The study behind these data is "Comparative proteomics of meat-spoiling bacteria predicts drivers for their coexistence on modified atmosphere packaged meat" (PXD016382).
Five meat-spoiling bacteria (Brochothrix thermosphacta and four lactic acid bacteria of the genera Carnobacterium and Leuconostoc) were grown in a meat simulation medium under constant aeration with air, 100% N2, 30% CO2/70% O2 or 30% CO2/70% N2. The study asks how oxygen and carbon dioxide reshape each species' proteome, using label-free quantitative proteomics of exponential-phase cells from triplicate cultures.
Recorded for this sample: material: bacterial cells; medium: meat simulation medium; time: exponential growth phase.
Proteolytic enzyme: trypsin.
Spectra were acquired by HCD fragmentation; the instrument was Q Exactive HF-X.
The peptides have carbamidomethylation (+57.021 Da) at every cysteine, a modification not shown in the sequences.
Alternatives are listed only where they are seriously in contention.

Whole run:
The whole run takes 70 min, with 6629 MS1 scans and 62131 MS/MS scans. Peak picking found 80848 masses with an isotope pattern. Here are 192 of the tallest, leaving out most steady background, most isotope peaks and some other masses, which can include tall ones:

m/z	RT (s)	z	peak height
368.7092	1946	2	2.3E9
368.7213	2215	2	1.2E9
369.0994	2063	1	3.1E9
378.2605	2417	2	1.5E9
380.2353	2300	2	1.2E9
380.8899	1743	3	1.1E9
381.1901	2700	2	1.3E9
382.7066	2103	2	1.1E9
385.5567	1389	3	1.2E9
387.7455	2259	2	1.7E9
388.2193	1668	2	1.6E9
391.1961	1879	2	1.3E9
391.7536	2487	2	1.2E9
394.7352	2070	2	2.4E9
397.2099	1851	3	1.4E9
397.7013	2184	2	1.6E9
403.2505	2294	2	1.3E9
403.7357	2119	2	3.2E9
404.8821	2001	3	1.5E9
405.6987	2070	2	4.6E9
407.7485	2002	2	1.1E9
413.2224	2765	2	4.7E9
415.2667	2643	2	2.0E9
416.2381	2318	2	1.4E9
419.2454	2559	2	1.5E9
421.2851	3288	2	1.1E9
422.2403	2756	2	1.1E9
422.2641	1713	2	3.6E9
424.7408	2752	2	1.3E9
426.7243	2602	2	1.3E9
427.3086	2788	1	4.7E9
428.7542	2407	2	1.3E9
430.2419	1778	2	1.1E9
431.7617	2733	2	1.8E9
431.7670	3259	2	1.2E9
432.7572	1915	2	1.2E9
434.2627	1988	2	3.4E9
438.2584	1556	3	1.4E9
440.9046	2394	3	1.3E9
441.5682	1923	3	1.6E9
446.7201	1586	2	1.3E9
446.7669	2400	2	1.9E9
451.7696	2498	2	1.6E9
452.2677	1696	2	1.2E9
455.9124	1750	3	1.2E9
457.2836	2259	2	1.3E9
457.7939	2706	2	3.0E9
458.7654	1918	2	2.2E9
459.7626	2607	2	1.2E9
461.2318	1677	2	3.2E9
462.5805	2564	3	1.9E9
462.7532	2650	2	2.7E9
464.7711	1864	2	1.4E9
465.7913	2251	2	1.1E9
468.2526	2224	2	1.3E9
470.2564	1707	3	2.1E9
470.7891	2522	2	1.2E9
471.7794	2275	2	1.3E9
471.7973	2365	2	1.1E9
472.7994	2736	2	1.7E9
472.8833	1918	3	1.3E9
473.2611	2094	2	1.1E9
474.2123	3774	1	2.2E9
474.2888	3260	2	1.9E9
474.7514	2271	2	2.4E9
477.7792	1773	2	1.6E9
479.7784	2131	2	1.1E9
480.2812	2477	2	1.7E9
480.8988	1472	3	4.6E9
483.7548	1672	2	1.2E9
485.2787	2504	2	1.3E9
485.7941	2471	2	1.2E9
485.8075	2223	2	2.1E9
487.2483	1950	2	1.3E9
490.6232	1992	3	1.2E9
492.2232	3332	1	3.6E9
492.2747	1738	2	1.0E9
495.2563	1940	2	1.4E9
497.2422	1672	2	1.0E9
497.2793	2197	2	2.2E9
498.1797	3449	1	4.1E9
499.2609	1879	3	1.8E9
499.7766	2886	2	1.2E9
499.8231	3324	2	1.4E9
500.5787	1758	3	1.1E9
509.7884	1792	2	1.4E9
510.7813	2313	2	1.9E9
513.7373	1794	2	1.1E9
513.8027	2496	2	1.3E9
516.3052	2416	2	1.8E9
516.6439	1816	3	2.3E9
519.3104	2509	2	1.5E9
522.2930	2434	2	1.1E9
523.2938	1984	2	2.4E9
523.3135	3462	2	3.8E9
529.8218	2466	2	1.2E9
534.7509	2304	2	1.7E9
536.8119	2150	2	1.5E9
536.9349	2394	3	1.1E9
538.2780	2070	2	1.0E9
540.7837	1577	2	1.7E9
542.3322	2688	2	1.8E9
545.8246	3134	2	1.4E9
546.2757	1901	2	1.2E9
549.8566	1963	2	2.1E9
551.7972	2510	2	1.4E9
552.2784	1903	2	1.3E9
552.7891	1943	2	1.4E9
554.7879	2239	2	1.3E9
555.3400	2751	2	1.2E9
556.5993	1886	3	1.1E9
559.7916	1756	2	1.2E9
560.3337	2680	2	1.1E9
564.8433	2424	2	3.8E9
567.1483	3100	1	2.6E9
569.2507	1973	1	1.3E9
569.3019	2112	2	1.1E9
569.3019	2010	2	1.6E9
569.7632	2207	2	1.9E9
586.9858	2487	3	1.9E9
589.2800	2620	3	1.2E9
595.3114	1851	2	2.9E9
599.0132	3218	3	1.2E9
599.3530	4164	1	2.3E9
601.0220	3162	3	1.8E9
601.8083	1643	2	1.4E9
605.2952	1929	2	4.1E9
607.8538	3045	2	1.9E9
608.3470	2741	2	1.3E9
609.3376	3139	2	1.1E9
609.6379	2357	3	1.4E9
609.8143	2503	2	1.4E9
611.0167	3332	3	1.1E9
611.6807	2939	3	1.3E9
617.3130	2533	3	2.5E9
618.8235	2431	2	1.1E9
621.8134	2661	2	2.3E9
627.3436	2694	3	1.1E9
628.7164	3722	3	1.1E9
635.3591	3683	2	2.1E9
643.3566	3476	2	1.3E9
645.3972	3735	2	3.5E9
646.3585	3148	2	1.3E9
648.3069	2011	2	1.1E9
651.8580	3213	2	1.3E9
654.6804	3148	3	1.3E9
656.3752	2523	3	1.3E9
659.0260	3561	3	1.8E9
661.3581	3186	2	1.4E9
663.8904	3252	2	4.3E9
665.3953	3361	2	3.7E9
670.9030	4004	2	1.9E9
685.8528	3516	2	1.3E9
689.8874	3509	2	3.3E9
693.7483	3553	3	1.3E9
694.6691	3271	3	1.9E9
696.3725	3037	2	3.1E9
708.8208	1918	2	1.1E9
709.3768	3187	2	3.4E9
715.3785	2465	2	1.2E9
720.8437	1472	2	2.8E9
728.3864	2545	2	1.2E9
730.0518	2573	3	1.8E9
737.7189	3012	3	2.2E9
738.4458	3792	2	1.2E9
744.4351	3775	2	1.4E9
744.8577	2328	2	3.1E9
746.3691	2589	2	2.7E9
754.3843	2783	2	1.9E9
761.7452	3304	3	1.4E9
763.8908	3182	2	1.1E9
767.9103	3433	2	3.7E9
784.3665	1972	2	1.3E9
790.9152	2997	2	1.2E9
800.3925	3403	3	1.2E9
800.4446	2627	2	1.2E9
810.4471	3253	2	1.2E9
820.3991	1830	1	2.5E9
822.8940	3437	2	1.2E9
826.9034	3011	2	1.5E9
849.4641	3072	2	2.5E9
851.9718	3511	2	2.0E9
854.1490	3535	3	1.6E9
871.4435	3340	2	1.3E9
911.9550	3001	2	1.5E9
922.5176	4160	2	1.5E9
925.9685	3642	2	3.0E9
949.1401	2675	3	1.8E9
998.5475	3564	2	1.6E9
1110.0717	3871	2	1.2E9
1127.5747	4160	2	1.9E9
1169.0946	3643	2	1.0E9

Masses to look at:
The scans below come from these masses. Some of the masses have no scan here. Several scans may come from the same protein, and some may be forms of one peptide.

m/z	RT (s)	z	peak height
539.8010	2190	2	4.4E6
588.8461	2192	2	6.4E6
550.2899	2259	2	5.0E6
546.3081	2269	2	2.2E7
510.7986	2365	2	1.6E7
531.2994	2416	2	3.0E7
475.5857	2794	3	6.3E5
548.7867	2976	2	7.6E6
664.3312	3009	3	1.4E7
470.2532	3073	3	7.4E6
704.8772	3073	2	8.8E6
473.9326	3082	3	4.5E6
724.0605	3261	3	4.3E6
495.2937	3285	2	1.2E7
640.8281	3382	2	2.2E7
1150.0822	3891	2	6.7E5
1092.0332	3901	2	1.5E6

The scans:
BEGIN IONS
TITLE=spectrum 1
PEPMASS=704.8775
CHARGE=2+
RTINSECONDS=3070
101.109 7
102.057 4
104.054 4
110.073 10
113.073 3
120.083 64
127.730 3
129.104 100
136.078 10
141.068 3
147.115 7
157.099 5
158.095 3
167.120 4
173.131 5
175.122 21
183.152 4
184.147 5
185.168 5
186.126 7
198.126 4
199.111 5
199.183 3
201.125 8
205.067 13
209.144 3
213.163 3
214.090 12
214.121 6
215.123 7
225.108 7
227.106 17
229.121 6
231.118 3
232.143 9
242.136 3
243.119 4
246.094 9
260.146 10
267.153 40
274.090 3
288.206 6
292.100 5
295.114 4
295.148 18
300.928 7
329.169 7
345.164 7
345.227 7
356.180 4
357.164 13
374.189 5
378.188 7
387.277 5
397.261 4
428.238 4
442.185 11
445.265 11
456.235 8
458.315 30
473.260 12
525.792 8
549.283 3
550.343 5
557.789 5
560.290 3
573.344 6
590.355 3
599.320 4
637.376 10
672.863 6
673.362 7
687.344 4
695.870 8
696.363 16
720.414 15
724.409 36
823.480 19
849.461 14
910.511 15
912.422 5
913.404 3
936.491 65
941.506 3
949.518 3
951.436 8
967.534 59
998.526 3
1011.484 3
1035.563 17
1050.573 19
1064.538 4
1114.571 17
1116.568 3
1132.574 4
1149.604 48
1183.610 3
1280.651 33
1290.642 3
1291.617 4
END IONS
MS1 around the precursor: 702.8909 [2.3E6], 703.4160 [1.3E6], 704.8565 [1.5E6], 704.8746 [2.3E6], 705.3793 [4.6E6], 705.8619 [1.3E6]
Fragment annotation:
a1 101.109
immonium E 102.057
immonium M 104.054
immonium F 120.083
y1-NH3 158.095
y1 175.122
NV-CO internal 186.126
DI-CO internal 201.125
NV internal 214.121
DI internal 229.121
y2 232.143
b2-H2O 242.136
b2-NH3 243.119
MN internal 246.094
b2 260.146
MNV internal 345.164
y3 345.227
b3-H2O 356.180
b3-NH3 357.164
b3 374.189
a4 445.265
b4-NH3 456.235
y4 458.315
b4 473.260
b5 560.290
y5 573.344
precursor-H2O++ 695.870
precursor-NH3++ 696.363
y6 720.414
y7 849.461
y8 936.491
b8 951.436
y9 1035.563
y10-NH3 1132.574
y10 1149.604
y11 1280.651
Peptide: KMNVSEFDILGR
Conf.: 99%
Source protein: DNA topoisomerase 4 subunit A (parC, A0AAW9JUK9)

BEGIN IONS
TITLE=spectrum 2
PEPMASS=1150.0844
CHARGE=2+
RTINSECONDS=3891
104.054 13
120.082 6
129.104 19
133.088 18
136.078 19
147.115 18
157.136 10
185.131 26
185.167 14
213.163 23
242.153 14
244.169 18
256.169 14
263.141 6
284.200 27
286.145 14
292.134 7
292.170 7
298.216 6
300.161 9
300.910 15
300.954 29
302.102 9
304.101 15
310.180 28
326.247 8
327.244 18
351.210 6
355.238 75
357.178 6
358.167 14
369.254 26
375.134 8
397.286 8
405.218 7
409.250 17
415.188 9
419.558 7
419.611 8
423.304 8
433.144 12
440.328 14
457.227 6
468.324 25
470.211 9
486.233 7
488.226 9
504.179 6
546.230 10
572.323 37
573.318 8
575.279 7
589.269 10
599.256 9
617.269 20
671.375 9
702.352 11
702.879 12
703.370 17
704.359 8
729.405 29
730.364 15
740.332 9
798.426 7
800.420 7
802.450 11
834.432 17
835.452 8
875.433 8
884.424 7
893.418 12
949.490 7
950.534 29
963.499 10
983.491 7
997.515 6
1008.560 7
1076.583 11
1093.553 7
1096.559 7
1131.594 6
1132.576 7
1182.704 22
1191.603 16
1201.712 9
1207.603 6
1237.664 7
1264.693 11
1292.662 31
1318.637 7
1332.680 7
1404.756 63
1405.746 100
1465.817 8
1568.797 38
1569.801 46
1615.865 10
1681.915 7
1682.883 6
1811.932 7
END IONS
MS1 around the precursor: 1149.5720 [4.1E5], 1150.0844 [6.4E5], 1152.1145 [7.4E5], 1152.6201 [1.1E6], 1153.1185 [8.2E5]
Fragment annotation:
immonium M 104.054
y1-H2O 129.104
immonium Y 136.078
y1 147.115
a2 157.136
b2 185.131
y2-H2O 292.170
GDE internal 302.102
MGD internal 304.101
y2 310.180
DEI internal 358.167
y3 409.250
GDEI internal 415.188
MGDE internal 433.144
b5-H2O 470.211
b5 488.226
y4 572.323
a6 589.269
b6-H2O 599.256
b6 617.269
y5 671.375
y11++ 703.370
b7 730.364
y6 834.432
b8 893.418
y7 963.499
y16-NH3++ 983.491
y8 1076.583
y9 1191.603
y10 1292.662
y11 1405.746
y12 1568.797
y12 isotope 1569.801
y13 1681.915
Peptide: LAMGDEIYLTDLEYVYVYK as its M+1 isotope
Conf.: 99%
Source protein: Class A sortase (RAK27_02990, A0AAW9JVV5)

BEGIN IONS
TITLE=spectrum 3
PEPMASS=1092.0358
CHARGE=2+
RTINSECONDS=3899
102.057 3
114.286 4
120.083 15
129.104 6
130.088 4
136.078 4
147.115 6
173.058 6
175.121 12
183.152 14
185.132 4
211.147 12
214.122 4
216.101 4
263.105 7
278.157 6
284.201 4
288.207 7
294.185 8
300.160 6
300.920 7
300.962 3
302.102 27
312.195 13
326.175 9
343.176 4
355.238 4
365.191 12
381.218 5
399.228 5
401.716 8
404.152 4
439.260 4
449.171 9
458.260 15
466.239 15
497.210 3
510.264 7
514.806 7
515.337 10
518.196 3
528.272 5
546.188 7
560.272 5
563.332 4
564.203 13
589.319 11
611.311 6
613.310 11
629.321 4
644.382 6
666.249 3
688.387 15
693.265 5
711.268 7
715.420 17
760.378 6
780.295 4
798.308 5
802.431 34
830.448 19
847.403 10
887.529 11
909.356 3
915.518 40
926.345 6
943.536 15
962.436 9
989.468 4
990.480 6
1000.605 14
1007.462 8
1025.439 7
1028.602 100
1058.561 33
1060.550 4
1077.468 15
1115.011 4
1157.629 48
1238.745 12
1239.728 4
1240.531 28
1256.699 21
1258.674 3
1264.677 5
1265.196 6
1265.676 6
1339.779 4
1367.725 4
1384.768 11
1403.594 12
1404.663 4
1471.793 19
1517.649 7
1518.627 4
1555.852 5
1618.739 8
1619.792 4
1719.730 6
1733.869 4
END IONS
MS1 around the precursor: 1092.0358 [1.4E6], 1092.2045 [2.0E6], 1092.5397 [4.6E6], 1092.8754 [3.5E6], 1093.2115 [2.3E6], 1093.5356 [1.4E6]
Fragment annotation:
immonium E 102.057
immonium F 120.083
b2 173.058
y1 175.121
y2 288.207
LDA internal 300.160
b3 302.102
b4 449.171
FDFS internal 497.210
y4 515.337
b5-H2O 546.188
b5 564.203
y5 644.382
b6-H2O 693.265
b6 711.268
y6 715.420
b7-H2O 780.295
b7 798.308
y7 830.448
y8 943.536
b9 1025.439
y9 1058.561
y10 1157.629
y11 1256.699
y12-NH3 1367.725
y12 1384.768
y13 1471.793
Peptide: DGEFDFSQVVDLDAENIIR as its M+1 isotope
Conf.: 99%
Source protein: Class A sortase (RAK27_02990, A0AAW9JVV5)

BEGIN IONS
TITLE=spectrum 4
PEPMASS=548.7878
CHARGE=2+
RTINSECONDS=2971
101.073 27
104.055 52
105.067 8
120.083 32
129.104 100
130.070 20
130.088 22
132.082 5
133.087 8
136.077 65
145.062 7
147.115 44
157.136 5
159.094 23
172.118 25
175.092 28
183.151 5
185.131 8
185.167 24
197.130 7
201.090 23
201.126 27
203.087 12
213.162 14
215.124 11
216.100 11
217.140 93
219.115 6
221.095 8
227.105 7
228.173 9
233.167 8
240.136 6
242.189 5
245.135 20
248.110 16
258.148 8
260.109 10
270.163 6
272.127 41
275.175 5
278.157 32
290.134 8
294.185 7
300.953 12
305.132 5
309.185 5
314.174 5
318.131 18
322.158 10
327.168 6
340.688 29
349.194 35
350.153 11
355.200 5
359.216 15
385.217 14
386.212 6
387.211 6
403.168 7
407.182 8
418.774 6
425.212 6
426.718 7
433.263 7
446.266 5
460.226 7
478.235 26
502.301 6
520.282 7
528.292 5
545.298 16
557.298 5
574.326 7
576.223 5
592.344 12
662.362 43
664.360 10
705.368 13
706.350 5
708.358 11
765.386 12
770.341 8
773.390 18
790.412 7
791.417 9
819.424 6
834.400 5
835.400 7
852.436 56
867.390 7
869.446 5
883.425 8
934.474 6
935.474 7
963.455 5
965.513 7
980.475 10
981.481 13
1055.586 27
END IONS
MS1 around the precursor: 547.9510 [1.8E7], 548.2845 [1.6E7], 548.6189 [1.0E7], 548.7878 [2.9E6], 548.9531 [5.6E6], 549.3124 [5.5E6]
Fragment annotation:
immonium Q 101.073
immonium M 104.055
immonium F 120.083
y1-H2O 129.104
y1-NH3 130.088
y1 147.115
y4-NH3++ 215.124
a2 217.140
b2 245.135
y2-H2O 258.148
FMQ internal 407.182
y7++ 426.718
y4 446.266
y5-NH3 557.298
y5 574.326
y6 705.368
y7-NH3 835.400
y7 852.436
y8 965.513
Peptide: MIFMQAVEK
Conf.: 99%
Source protein: DNA topoisomerase 4 subunit A (parC, A0AAW9JUK9)
Likely co-fragmented peptide: KVMWYGSQIAEAMK (3+), giving b2 228.173, y2 278.157, y3 349.194, b3 359.216, y4 478.235, b4 545.298, y6 662.362, b5 708.358, b6 765.386, y9 934.474, b8 980.475

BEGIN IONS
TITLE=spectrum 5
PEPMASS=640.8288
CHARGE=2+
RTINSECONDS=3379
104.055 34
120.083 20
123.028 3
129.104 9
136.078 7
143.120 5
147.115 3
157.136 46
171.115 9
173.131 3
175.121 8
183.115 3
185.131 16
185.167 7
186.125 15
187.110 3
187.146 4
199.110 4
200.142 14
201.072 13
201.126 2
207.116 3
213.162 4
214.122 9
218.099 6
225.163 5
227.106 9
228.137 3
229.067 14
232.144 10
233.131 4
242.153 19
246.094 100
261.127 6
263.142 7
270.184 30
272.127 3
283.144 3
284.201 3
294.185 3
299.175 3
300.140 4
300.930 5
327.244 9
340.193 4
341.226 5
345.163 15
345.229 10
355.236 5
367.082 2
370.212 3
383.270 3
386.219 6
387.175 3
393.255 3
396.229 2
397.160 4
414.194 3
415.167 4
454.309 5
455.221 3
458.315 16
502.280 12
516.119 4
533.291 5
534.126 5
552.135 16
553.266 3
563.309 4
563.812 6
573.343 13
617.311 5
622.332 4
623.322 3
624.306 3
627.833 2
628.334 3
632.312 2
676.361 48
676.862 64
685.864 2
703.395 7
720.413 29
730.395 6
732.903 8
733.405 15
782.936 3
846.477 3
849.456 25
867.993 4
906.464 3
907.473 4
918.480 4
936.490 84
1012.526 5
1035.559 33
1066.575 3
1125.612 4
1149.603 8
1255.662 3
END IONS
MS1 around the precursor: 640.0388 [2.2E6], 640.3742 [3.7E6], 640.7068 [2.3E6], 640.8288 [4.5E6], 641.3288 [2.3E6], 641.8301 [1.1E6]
Against scan 1, this peptide measures about 128.10 Da lighter. Recurring here: scan 1's y3, y4, y5, y6, y7, y8, y9 and y10. Moved by the same mass: scan 1's b3 to 246.094 (b2 here), b4 to 345.163 (b3 here).
Fragment annotation:
immonium M 104.055
immonium F 120.083
LG-CO internal 143.120
LG internal 171.115
y1 175.121
NV-CO internal 186.125
VS internal 187.110
NV internal 214.122
a2 218.099
b2-NH3 229.067
y2 232.144
b2 246.094
ILG internal 284.201
b3 345.163
y3 345.229
b4-NH3 415.167
y4 458.315
y5 573.343
precursor-NH3++ 632.312
y6 720.413
y7 849.456
y8-H2O 918.480
y8 936.490
y9 1035.559
y10 1149.603
Peptide: MNVSEFDILGR
Conf.: 99%
Source protein: DNA topoisomerase 4 subunit A (parC, A0AAW9JUK9)

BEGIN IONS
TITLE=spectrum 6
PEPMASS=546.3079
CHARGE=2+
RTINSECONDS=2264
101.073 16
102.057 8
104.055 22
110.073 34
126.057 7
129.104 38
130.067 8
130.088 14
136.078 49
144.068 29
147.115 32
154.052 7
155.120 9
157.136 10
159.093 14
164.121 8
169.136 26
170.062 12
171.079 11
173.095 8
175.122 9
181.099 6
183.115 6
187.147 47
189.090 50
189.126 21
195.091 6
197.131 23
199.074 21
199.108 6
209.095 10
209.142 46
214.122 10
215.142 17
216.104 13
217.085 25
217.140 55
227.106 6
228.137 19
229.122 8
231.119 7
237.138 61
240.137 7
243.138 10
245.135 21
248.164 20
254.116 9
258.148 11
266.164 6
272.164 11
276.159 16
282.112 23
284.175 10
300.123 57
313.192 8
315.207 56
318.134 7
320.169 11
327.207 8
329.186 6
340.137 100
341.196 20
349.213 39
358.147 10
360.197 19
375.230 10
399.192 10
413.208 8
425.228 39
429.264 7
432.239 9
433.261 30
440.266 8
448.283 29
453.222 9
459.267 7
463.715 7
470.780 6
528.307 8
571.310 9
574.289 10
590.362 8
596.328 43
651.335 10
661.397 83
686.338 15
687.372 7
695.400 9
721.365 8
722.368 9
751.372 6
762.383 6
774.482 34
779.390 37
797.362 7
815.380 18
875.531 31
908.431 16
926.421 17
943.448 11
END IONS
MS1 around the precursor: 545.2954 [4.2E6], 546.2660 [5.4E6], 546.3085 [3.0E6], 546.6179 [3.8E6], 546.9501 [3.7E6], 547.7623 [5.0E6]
Fragment annotation:
y1-H2O 129.104
y1-NH3 130.088
y1 147.115
a2 189.090
b2-H2O 199.074
b2 217.085
y2 248.164
b3-H2O 300.123
NVV internal 313.192
b3 318.134
INV internal 327.207
TIN internal 329.186
y3 349.213
b4-H2O 413.208
y8-H2O++ 429.264
y4 448.283
y6 661.397
y7 774.482
y8 875.531
Peptide: DTTINVVTTK
Conf.: 99%
Source protein: DNA topoisomerase 4 subunit A (parC, A0AAW9JUK9)
Likely co-fragmented peptide: HVPVYVQEDMVGHK (3+), giving b2 237.138, y2 284.175, y3 341.196, b4 433.261, y4 440.266, y5 571.310, b5 596.328, y6 686.338, b6 695.400, y7 815.380, y8 943.448

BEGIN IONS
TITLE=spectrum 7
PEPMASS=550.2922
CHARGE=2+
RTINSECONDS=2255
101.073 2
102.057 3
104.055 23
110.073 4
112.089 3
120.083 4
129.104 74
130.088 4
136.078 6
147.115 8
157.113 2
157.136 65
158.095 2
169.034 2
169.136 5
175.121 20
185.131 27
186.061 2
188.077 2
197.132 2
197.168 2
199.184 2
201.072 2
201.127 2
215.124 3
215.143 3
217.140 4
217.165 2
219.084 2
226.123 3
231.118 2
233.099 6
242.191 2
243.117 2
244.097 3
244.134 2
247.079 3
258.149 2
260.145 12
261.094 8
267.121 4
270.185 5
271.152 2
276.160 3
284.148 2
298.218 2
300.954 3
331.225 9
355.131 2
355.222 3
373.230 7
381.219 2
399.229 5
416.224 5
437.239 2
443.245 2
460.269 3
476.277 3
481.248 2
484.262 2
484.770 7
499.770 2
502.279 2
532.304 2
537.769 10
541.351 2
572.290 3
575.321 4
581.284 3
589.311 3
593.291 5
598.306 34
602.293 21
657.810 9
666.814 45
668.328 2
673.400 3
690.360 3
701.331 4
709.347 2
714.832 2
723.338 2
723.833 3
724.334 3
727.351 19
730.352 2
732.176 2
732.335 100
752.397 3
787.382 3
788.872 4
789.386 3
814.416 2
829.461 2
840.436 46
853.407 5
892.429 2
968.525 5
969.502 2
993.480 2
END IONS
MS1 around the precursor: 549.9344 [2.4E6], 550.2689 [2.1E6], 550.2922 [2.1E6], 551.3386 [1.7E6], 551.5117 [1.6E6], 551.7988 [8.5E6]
Fragment annotation:
immonium E 102.057
immonium M 104.055
immonium R-NH3 112.089
immonium Y 136.078
y1-NH3 158.095
y1 175.121
b2-NH3 243.117
b2 260.145
b3-H2O 355.222
b3 373.230
b4-H2O 484.262
y7++ 484.770
b4 502.279
y4-NH3 581.284
y4 598.306
y5 727.351
y6 840.436
y7 968.525
Peptide: MKLEPYYR
Conf.: 98%
Source protein: Acyl-CoA thioesterase (RAK27_10005, A0AAW9JWJ9)

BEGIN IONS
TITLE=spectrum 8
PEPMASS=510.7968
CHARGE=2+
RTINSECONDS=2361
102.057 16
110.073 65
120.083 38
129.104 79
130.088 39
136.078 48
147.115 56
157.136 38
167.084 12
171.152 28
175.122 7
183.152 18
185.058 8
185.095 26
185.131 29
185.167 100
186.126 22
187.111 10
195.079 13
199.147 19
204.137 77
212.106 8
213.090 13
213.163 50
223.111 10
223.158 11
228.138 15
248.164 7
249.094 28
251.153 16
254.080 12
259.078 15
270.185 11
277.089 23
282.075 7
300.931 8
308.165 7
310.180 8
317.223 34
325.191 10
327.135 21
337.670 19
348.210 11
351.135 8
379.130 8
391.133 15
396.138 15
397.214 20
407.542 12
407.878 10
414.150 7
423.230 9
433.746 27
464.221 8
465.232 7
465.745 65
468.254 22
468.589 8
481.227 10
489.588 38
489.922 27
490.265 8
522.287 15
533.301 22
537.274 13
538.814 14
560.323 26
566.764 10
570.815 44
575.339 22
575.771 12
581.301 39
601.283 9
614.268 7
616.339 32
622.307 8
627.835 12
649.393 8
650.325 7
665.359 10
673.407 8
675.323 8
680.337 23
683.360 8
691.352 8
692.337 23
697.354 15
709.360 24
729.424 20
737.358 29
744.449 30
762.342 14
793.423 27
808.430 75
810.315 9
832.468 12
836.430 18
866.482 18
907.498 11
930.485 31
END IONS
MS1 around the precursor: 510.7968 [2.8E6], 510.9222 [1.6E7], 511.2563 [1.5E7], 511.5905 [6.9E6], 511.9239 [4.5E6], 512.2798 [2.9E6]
Fragment annotation:
immonium E 102.057
immonium F 120.083
y1-H2O 129.104
y1-NH3 130.088
y1 147.115
a2 185.167
b2 213.163
y3 423.230
y5 581.301
y6-H2O 691.352
y6-NH3 692.337
y6 709.360
y7 808.430
y8 907.498
Peptide: LVVQGTFEK
Conf.: 99%
Source protein: Class A sortase (RAK27_02990, A0AAW9JVV5)

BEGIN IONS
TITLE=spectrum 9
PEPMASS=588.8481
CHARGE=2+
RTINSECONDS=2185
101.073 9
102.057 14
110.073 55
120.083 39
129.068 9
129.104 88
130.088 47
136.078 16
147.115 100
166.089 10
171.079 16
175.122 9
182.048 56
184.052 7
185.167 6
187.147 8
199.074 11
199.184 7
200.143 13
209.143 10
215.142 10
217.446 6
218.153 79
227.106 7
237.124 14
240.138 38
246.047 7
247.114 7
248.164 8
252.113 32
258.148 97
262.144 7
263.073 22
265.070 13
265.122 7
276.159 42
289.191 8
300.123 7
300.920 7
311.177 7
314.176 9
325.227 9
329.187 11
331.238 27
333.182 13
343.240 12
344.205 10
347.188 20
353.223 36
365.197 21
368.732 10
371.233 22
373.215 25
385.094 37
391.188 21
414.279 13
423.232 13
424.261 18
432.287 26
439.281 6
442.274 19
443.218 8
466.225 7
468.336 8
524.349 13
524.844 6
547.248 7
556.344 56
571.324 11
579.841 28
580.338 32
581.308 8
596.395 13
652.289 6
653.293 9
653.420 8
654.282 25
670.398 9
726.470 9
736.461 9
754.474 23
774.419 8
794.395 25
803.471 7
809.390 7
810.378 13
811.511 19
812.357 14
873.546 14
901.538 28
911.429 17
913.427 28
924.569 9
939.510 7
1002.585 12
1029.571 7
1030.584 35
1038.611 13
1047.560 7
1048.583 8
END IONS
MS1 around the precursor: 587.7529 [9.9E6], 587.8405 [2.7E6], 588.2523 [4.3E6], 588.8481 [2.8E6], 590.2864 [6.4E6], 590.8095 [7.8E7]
Fragment annotation:
immonium Q 101.073
immonium E 102.057
immonium F 120.083
y1-H2O 129.104
y1-NH3 130.088
y1 147.115
y2-H2O 258.148
y2 276.159
b7-H2O++ 368.732
y3 423.232
b4 468.336
precursor-H2O++ 579.841
precursor-NH3++ 580.338
b5 596.395
b6 653.420
a7 726.470
b7-H2O 736.461
b7 754.474
a8 873.546
b8 901.538
y9-H2O 1002.585
b9 1030.584
Peptide: RLVVQGTFEK
Conf.: 99%
Source protein: Class A sortase (RAK27_02990, A0AAW9JVV5)

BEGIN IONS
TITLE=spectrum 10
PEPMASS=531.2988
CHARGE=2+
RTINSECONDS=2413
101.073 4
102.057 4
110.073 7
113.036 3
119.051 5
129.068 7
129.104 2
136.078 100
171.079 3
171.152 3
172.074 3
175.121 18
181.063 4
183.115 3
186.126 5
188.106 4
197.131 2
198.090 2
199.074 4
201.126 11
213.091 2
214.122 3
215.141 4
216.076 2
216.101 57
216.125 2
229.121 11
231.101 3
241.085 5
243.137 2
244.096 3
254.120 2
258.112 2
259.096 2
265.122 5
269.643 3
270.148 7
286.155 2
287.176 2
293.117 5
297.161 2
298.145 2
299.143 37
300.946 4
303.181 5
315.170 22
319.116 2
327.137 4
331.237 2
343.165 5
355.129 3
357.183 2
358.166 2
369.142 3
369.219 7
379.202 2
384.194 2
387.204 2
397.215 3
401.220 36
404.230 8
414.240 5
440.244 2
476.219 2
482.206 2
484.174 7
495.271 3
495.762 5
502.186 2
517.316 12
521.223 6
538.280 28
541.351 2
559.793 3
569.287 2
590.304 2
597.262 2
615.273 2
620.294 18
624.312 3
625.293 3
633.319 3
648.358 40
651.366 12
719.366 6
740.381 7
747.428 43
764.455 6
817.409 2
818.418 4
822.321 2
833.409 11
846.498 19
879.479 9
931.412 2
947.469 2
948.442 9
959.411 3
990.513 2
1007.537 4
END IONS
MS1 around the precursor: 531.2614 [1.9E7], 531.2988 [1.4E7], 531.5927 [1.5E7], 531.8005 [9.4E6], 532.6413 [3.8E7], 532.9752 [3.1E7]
Fragment annotation:
immonium Q 101.073
y1 175.121
a2 188.106
b2-H2O 198.090
b2-NH3 199.074
b2 216.101
y2-NH3 286.155
a3 287.176
b3-H2O 297.161
b3-NH3 298.145
y2 303.181
b3 315.170
y3-NH3 387.204
b4-NH3 397.215
y3 404.230
b4 414.240
y4 517.316
y5 648.358
y6 747.428
y7 846.498
Peptide: TNVVMLTQR
Conf.: 99%
Source protein: DNA topoisomerase 4 subunit A (parC, A0AAW9JUK9)
Likely co-fragmented peptide: YYEEQDLIHPER (3+), giving b2 327.137, y3 401.220, y4 538.280, y5 651.366, y6 764.455, y7 879.479, y8 1007.537

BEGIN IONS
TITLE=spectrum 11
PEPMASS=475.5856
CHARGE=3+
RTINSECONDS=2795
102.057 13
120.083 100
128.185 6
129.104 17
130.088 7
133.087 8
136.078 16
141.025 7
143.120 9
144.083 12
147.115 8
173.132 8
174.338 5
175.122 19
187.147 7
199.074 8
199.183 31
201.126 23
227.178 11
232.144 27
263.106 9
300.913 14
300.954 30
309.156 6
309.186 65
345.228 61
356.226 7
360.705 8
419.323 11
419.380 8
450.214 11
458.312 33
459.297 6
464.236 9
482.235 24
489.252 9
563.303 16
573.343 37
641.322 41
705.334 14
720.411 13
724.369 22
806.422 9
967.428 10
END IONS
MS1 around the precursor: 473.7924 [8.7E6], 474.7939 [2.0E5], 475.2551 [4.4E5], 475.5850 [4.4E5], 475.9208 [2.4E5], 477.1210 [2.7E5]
Compared with scan 1, this peptide measures about 15.99 Da heavier. Shared peaks include that scan's y1, y2, y3, y4, y5 and y6. Moved by the same mass: scan 1's b4 to 489.252, b8 to 967.428.
Fragment annotation:
immonium E 102.057
immonium F 120.083
y1 175.122
IL-CO internal 199.183
IL internal 227.178
y2 232.144
FD internal 263.106
y3 345.228
y6++ 360.705
y4 458.312
b4 489.252
y5 573.343
b6 705.334
y6 720.411
b8 967.428
Peptide: KM[Oxidation]NVSEFDILGR
Conf.: 99%
Source protein: DNA topoisomerase 4 subunit A (parC, A0AAW9JUK9)

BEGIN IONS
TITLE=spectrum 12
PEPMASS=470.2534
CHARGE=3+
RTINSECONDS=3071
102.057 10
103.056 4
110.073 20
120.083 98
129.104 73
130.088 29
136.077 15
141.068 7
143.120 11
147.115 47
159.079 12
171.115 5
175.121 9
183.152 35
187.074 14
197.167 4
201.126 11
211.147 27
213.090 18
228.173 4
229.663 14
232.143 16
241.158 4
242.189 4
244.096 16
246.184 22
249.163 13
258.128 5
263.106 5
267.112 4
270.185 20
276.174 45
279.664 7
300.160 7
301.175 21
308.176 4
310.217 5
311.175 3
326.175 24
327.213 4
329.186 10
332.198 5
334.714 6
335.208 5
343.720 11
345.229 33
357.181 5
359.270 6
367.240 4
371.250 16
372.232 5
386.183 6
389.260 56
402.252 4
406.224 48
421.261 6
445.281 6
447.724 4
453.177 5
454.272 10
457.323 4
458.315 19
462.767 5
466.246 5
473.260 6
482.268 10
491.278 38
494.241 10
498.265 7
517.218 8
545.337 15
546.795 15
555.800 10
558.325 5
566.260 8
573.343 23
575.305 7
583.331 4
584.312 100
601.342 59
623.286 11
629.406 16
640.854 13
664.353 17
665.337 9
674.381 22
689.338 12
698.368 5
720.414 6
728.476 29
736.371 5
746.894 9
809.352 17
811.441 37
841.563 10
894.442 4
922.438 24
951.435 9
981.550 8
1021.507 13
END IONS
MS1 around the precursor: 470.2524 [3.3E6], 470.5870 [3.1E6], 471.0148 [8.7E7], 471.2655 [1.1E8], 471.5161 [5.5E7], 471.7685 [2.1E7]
Same neutral mass as scan 1, in a different charge state and at about the same time. Shared peaks include scan 1's b4, b8, y1, y2, y3, y4, y5 and y6.
Fragment annotation:
immonium E 102.057
immonium F 120.083
y1 175.121
y4++ 229.663
y2 232.143
y3 345.229
y4 458.315
b4 473.260
y5 573.343
y10++ 575.305
b6 689.338
y6 720.414
b8 951.435
Peptide: KMNVSEFDILGR
Conf.: 99%
Source protein: DNA topoisomerase 4 subunit A (parC, A0AAW9JUK9)
Likely co-fragmented peptide: FKLPDIGEGIHEGEIVK (4+), giving y1 147.115, y2 246.184, b2 276.174, y3 359.270, b3 389.260, y5 545.337, b5 601.342, y6 674.381, y7 811.441, y9 981.550

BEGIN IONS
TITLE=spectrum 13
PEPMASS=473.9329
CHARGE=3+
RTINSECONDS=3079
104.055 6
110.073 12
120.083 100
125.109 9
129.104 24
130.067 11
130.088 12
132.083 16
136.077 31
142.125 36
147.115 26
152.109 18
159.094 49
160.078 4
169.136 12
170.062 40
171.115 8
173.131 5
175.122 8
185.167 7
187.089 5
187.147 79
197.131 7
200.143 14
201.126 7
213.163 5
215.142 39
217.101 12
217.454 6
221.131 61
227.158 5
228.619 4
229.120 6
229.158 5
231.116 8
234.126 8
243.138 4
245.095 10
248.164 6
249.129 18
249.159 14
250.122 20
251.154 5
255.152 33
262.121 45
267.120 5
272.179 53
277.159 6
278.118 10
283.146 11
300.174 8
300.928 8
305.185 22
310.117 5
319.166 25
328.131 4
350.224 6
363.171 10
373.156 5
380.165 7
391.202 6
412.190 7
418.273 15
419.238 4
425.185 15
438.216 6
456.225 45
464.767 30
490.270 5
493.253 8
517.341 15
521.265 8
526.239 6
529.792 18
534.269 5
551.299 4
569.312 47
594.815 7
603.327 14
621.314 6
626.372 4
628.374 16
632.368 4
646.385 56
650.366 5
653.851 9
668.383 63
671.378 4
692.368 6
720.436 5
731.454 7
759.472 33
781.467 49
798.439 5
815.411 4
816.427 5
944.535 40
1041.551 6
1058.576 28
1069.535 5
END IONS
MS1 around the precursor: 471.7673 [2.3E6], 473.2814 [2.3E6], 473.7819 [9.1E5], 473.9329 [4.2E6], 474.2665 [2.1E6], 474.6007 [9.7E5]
Fragment annotation:
immonium H 110.073
immonium F 120.083
y1-H2O 129.104
y1-NH3 130.088
immonium Y 136.077
y1 147.115
LV-CO internal 185.167
a2 187.147
b2-H2O 197.131
LV internal 213.163
b2 215.142
TF-CO internal 221.131
y4++ 228.619
TF-H2O internal 231.116
FN-CO internal 234.126
TF internal 249.129
NY-CO internal 250.122
LH internal 251.154
FN internal 262.121
YL internal 277.159
NY internal 278.118
HGD internal 310.117
y3 319.166
VLH internal 350.224
TFN internal 363.171
NYL internal 391.202
FNY internal 425.185
y4-H2O 438.216
y4 456.225
NYLV internal 490.270
TFNY internal 526.239
y9++ 529.792
y5-H2O 551.299
y5 569.312
y10-NH3++ 594.815
y10++ 603.327
b5-H2O 621.314
y6-H2O 650.366
y11++ 653.851
y6 668.383
y7 781.467
y8 944.535
y9-NH3 1041.551
y9 1058.576
Peptide: LTFNYLVLHGDK
Conf.: 99%
Source protein: Acyl-CoA thioesterase (RAK27_10005, A0AAW9JWJ9)

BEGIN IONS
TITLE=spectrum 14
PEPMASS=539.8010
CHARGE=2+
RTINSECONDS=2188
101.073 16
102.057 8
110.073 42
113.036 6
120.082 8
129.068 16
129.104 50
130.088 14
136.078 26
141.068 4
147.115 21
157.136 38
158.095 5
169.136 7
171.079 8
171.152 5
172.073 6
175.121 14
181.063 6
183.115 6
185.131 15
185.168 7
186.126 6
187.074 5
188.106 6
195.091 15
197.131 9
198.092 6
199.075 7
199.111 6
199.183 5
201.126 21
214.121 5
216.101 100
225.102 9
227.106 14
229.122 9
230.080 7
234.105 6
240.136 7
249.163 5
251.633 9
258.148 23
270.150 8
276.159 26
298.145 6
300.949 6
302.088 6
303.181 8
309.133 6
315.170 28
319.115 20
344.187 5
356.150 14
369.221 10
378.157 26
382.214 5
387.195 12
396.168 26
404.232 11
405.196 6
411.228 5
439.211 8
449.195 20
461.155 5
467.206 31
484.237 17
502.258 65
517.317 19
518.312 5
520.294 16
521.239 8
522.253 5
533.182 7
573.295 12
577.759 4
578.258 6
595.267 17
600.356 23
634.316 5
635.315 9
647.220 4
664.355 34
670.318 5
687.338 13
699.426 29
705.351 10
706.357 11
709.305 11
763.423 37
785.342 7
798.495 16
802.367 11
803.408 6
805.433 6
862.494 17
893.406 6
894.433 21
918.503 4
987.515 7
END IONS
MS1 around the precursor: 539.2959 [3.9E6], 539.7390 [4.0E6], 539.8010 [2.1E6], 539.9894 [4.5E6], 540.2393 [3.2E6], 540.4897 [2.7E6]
Fragment annotation:
immonium Q 101.073
y1-NH3 158.095
y1 175.121
a2 188.106
b2-H2O 198.092
b2-NH3 199.075
b2 216.101
b3-NH3 298.145
y2 303.181
b3 315.170
y6++ 382.214
y3 404.232
y4 517.317
y5-CH4SO 600.356
y5 664.355
y6-CH4SO 699.426
y6 763.423
y7-CH4SO 798.495
y7 862.494
Peptide: TNVVM[Oxidation]LTQR as its M+1 isotope
Conf.: 99%
Source protein: DNA topoisomerase 4 subunit A (parC, A0AAW9JUK9)

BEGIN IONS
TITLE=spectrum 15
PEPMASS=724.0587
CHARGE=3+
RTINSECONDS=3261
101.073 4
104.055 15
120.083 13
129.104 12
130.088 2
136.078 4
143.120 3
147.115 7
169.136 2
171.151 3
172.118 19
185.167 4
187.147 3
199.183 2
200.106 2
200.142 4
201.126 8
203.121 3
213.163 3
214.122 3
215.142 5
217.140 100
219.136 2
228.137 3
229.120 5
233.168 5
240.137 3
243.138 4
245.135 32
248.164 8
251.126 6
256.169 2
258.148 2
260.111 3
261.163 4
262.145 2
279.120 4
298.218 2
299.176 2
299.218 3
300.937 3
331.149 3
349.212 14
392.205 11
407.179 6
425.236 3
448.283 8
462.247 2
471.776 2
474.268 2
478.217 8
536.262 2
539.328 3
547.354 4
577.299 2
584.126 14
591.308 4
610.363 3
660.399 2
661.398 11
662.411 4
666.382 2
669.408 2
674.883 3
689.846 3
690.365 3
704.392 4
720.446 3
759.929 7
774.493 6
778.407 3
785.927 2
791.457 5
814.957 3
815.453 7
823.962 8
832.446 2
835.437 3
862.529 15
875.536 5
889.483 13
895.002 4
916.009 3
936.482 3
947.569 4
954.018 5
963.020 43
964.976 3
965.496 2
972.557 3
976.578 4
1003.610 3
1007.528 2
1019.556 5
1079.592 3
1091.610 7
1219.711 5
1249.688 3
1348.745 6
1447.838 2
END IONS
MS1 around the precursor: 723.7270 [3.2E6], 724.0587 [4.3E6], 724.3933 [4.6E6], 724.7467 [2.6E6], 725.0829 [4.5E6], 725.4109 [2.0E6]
Fragment annotation:
immonium Q 101.073
immonium M 104.055
immonium F 120.083
y1-H2O 129.104
y1-NH3 130.088
y1 147.115
TI-CO internal 187.147
QA internal 200.106
IN-CO internal 200.142
VT internal 201.126
NV internal 214.122
TI internal 215.142
a2 217.140
IN internal 228.137
VE internal 229.120
IF-CO internal 233.168
EK-H2O internal 240.137
b2 245.135
y2 248.164
FM-CO internal 251.126
EK internal 258.148
MQ internal 260.111
IF internal 261.163
FM internal 279.120
QAV internal 299.176
MQA internal 331.149
y3 349.212
b3 392.205
FMQ internal 407.179
y4 448.283
FMQA internal 478.217
y5 547.354
y11++ 610.363
y6 661.398
y12++ 674.883
y14++ 759.929
y15-H2O++ 814.957
y15-NH3++ 815.453
y15++ 823.962
y8 875.536
y16++ 889.483
y17-H2O++ 954.018
y17++ 963.020
y9 976.578
y18++ 1019.556
y10 1091.610
y11 1219.711
y12 1348.745
Peptide: MIFMQAVEKDTTINVVTTK as its M+1 isotope
Conf.: 99%
Source protein: DNA topoisomerase 4 subunit A (parC, A0AAW9JUK9)

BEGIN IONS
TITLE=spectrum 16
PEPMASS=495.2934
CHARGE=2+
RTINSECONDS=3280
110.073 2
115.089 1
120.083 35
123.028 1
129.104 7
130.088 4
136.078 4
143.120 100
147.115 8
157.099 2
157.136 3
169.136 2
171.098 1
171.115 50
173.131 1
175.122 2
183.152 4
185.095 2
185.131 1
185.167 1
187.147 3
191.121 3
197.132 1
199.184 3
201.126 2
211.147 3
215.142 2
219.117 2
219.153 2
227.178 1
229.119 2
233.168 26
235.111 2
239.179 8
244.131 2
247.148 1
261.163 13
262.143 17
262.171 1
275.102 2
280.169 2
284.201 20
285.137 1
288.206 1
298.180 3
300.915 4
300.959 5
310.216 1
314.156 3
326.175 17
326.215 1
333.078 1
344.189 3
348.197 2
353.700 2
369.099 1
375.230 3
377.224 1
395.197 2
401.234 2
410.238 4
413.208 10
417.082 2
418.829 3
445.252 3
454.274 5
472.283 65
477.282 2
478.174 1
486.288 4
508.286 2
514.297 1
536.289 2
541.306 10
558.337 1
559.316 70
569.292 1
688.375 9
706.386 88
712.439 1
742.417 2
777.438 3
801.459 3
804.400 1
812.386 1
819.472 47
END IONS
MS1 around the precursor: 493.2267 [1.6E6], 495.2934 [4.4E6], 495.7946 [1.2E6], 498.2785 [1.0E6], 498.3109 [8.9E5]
Fragment annotation:
immonium F 120.083
y1-H2O 129.104
y1-NH3 130.088
a2 143.120
y1 147.115
SP-CO internal 157.099
b2 171.115
PL-CO internal 183.152
SP internal 185.095
LL-CO internal 199.184
LD-CO internal 201.126
PL internal 211.147
LL internal 227.178
LD internal 229.119
LF-CO internal 233.168
FS internal 235.111
y2-H2O 244.131
LF internal 261.163
y2 262.143
SPL-H2O internal 280.169
b3 284.201
SPL internal 298.180
PLD internal 326.175
LFS internal 348.197
y6++ 353.700
y3 375.230
y7-H2O++ 401.234
y7++ 410.238
SPLD internal 413.208
LFSP internal 445.252
y4-H2O 454.274
y4 472.283
precursor-H2O++ 486.288
y5-H2O 541.306
y5 559.316
y6-H2O 688.375
y6 706.386
y7-H2O 801.459
y7 819.472
Peptide: GLLFSPLDK
Conf.: 99%
Source protein: Class A sortase (RAK27_02990, A0AAW9JVV5)

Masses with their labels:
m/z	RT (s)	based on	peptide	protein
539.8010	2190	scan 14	TNVVM[Oxidation]LTQR as its M+1 isotope	parC
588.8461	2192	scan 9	RLVVQGTFEK	Class A sortase (A0AAW9JVV5)
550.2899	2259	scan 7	MKLEPYYR	Acyl-CoA thioesterase (A0AAW9JWJ9)
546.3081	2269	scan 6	DTTINVVTTK	parC
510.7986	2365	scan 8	LVVQGTFEK	Class A sortase (A0AAW9JVV5)
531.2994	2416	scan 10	TNVVMLTQR	parC
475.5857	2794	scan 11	KM[Oxidation]NVSEFDILGR	parC
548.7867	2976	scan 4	MIFMQAVEK	parC
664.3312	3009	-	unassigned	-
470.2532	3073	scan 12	KMNVSEFDILGR	parC
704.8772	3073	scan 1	KMNVSEFDILGR	parC
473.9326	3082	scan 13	LTFNYLVLHGDK	Acyl-CoA thioesterase (A0AAW9JWJ9)
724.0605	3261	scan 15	MIFMQAVEKDTTINVVTTK as its M+1 isotope	parC
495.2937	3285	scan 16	GLLFSPLDK	Class A sortase (A0AAW9JVV5)
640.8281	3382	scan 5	MNVSEFDILGR	parC
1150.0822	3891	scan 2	LAMGDEIYLTDLEYVYVYK as its M+1 isotope	Class A sortase (A0AAW9JVV5)
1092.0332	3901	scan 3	DGEFDFSQVVDLDAENIIR as its M+1 isotope	Class A sortase (A0AAW9JVV5)

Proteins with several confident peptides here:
- Scans 1, 4, 5, 6, 10, 11, 12, 14 and 15: 6 peptides of DNA topoisomerase 4 subunit A (parC, A0AAW9JUK9). These scans cover residues 712-720, 725-736 and 754-772 of its 823 residues.
- Scans 2, 3, 8, 9 and 16: 5 peptides of Class A sortase (RAK27_02990, A0AAW9JVV5). These scans cover residues 69-87, 150-177 and 213-222 of its 244 residues.
- Scans 7 and 13: 2 peptides of Acyl-CoA thioesterase (RAK27_10005, A0AAW9JWJ9). These scans cover residues 1-8 and 88-99 of its 139 residues.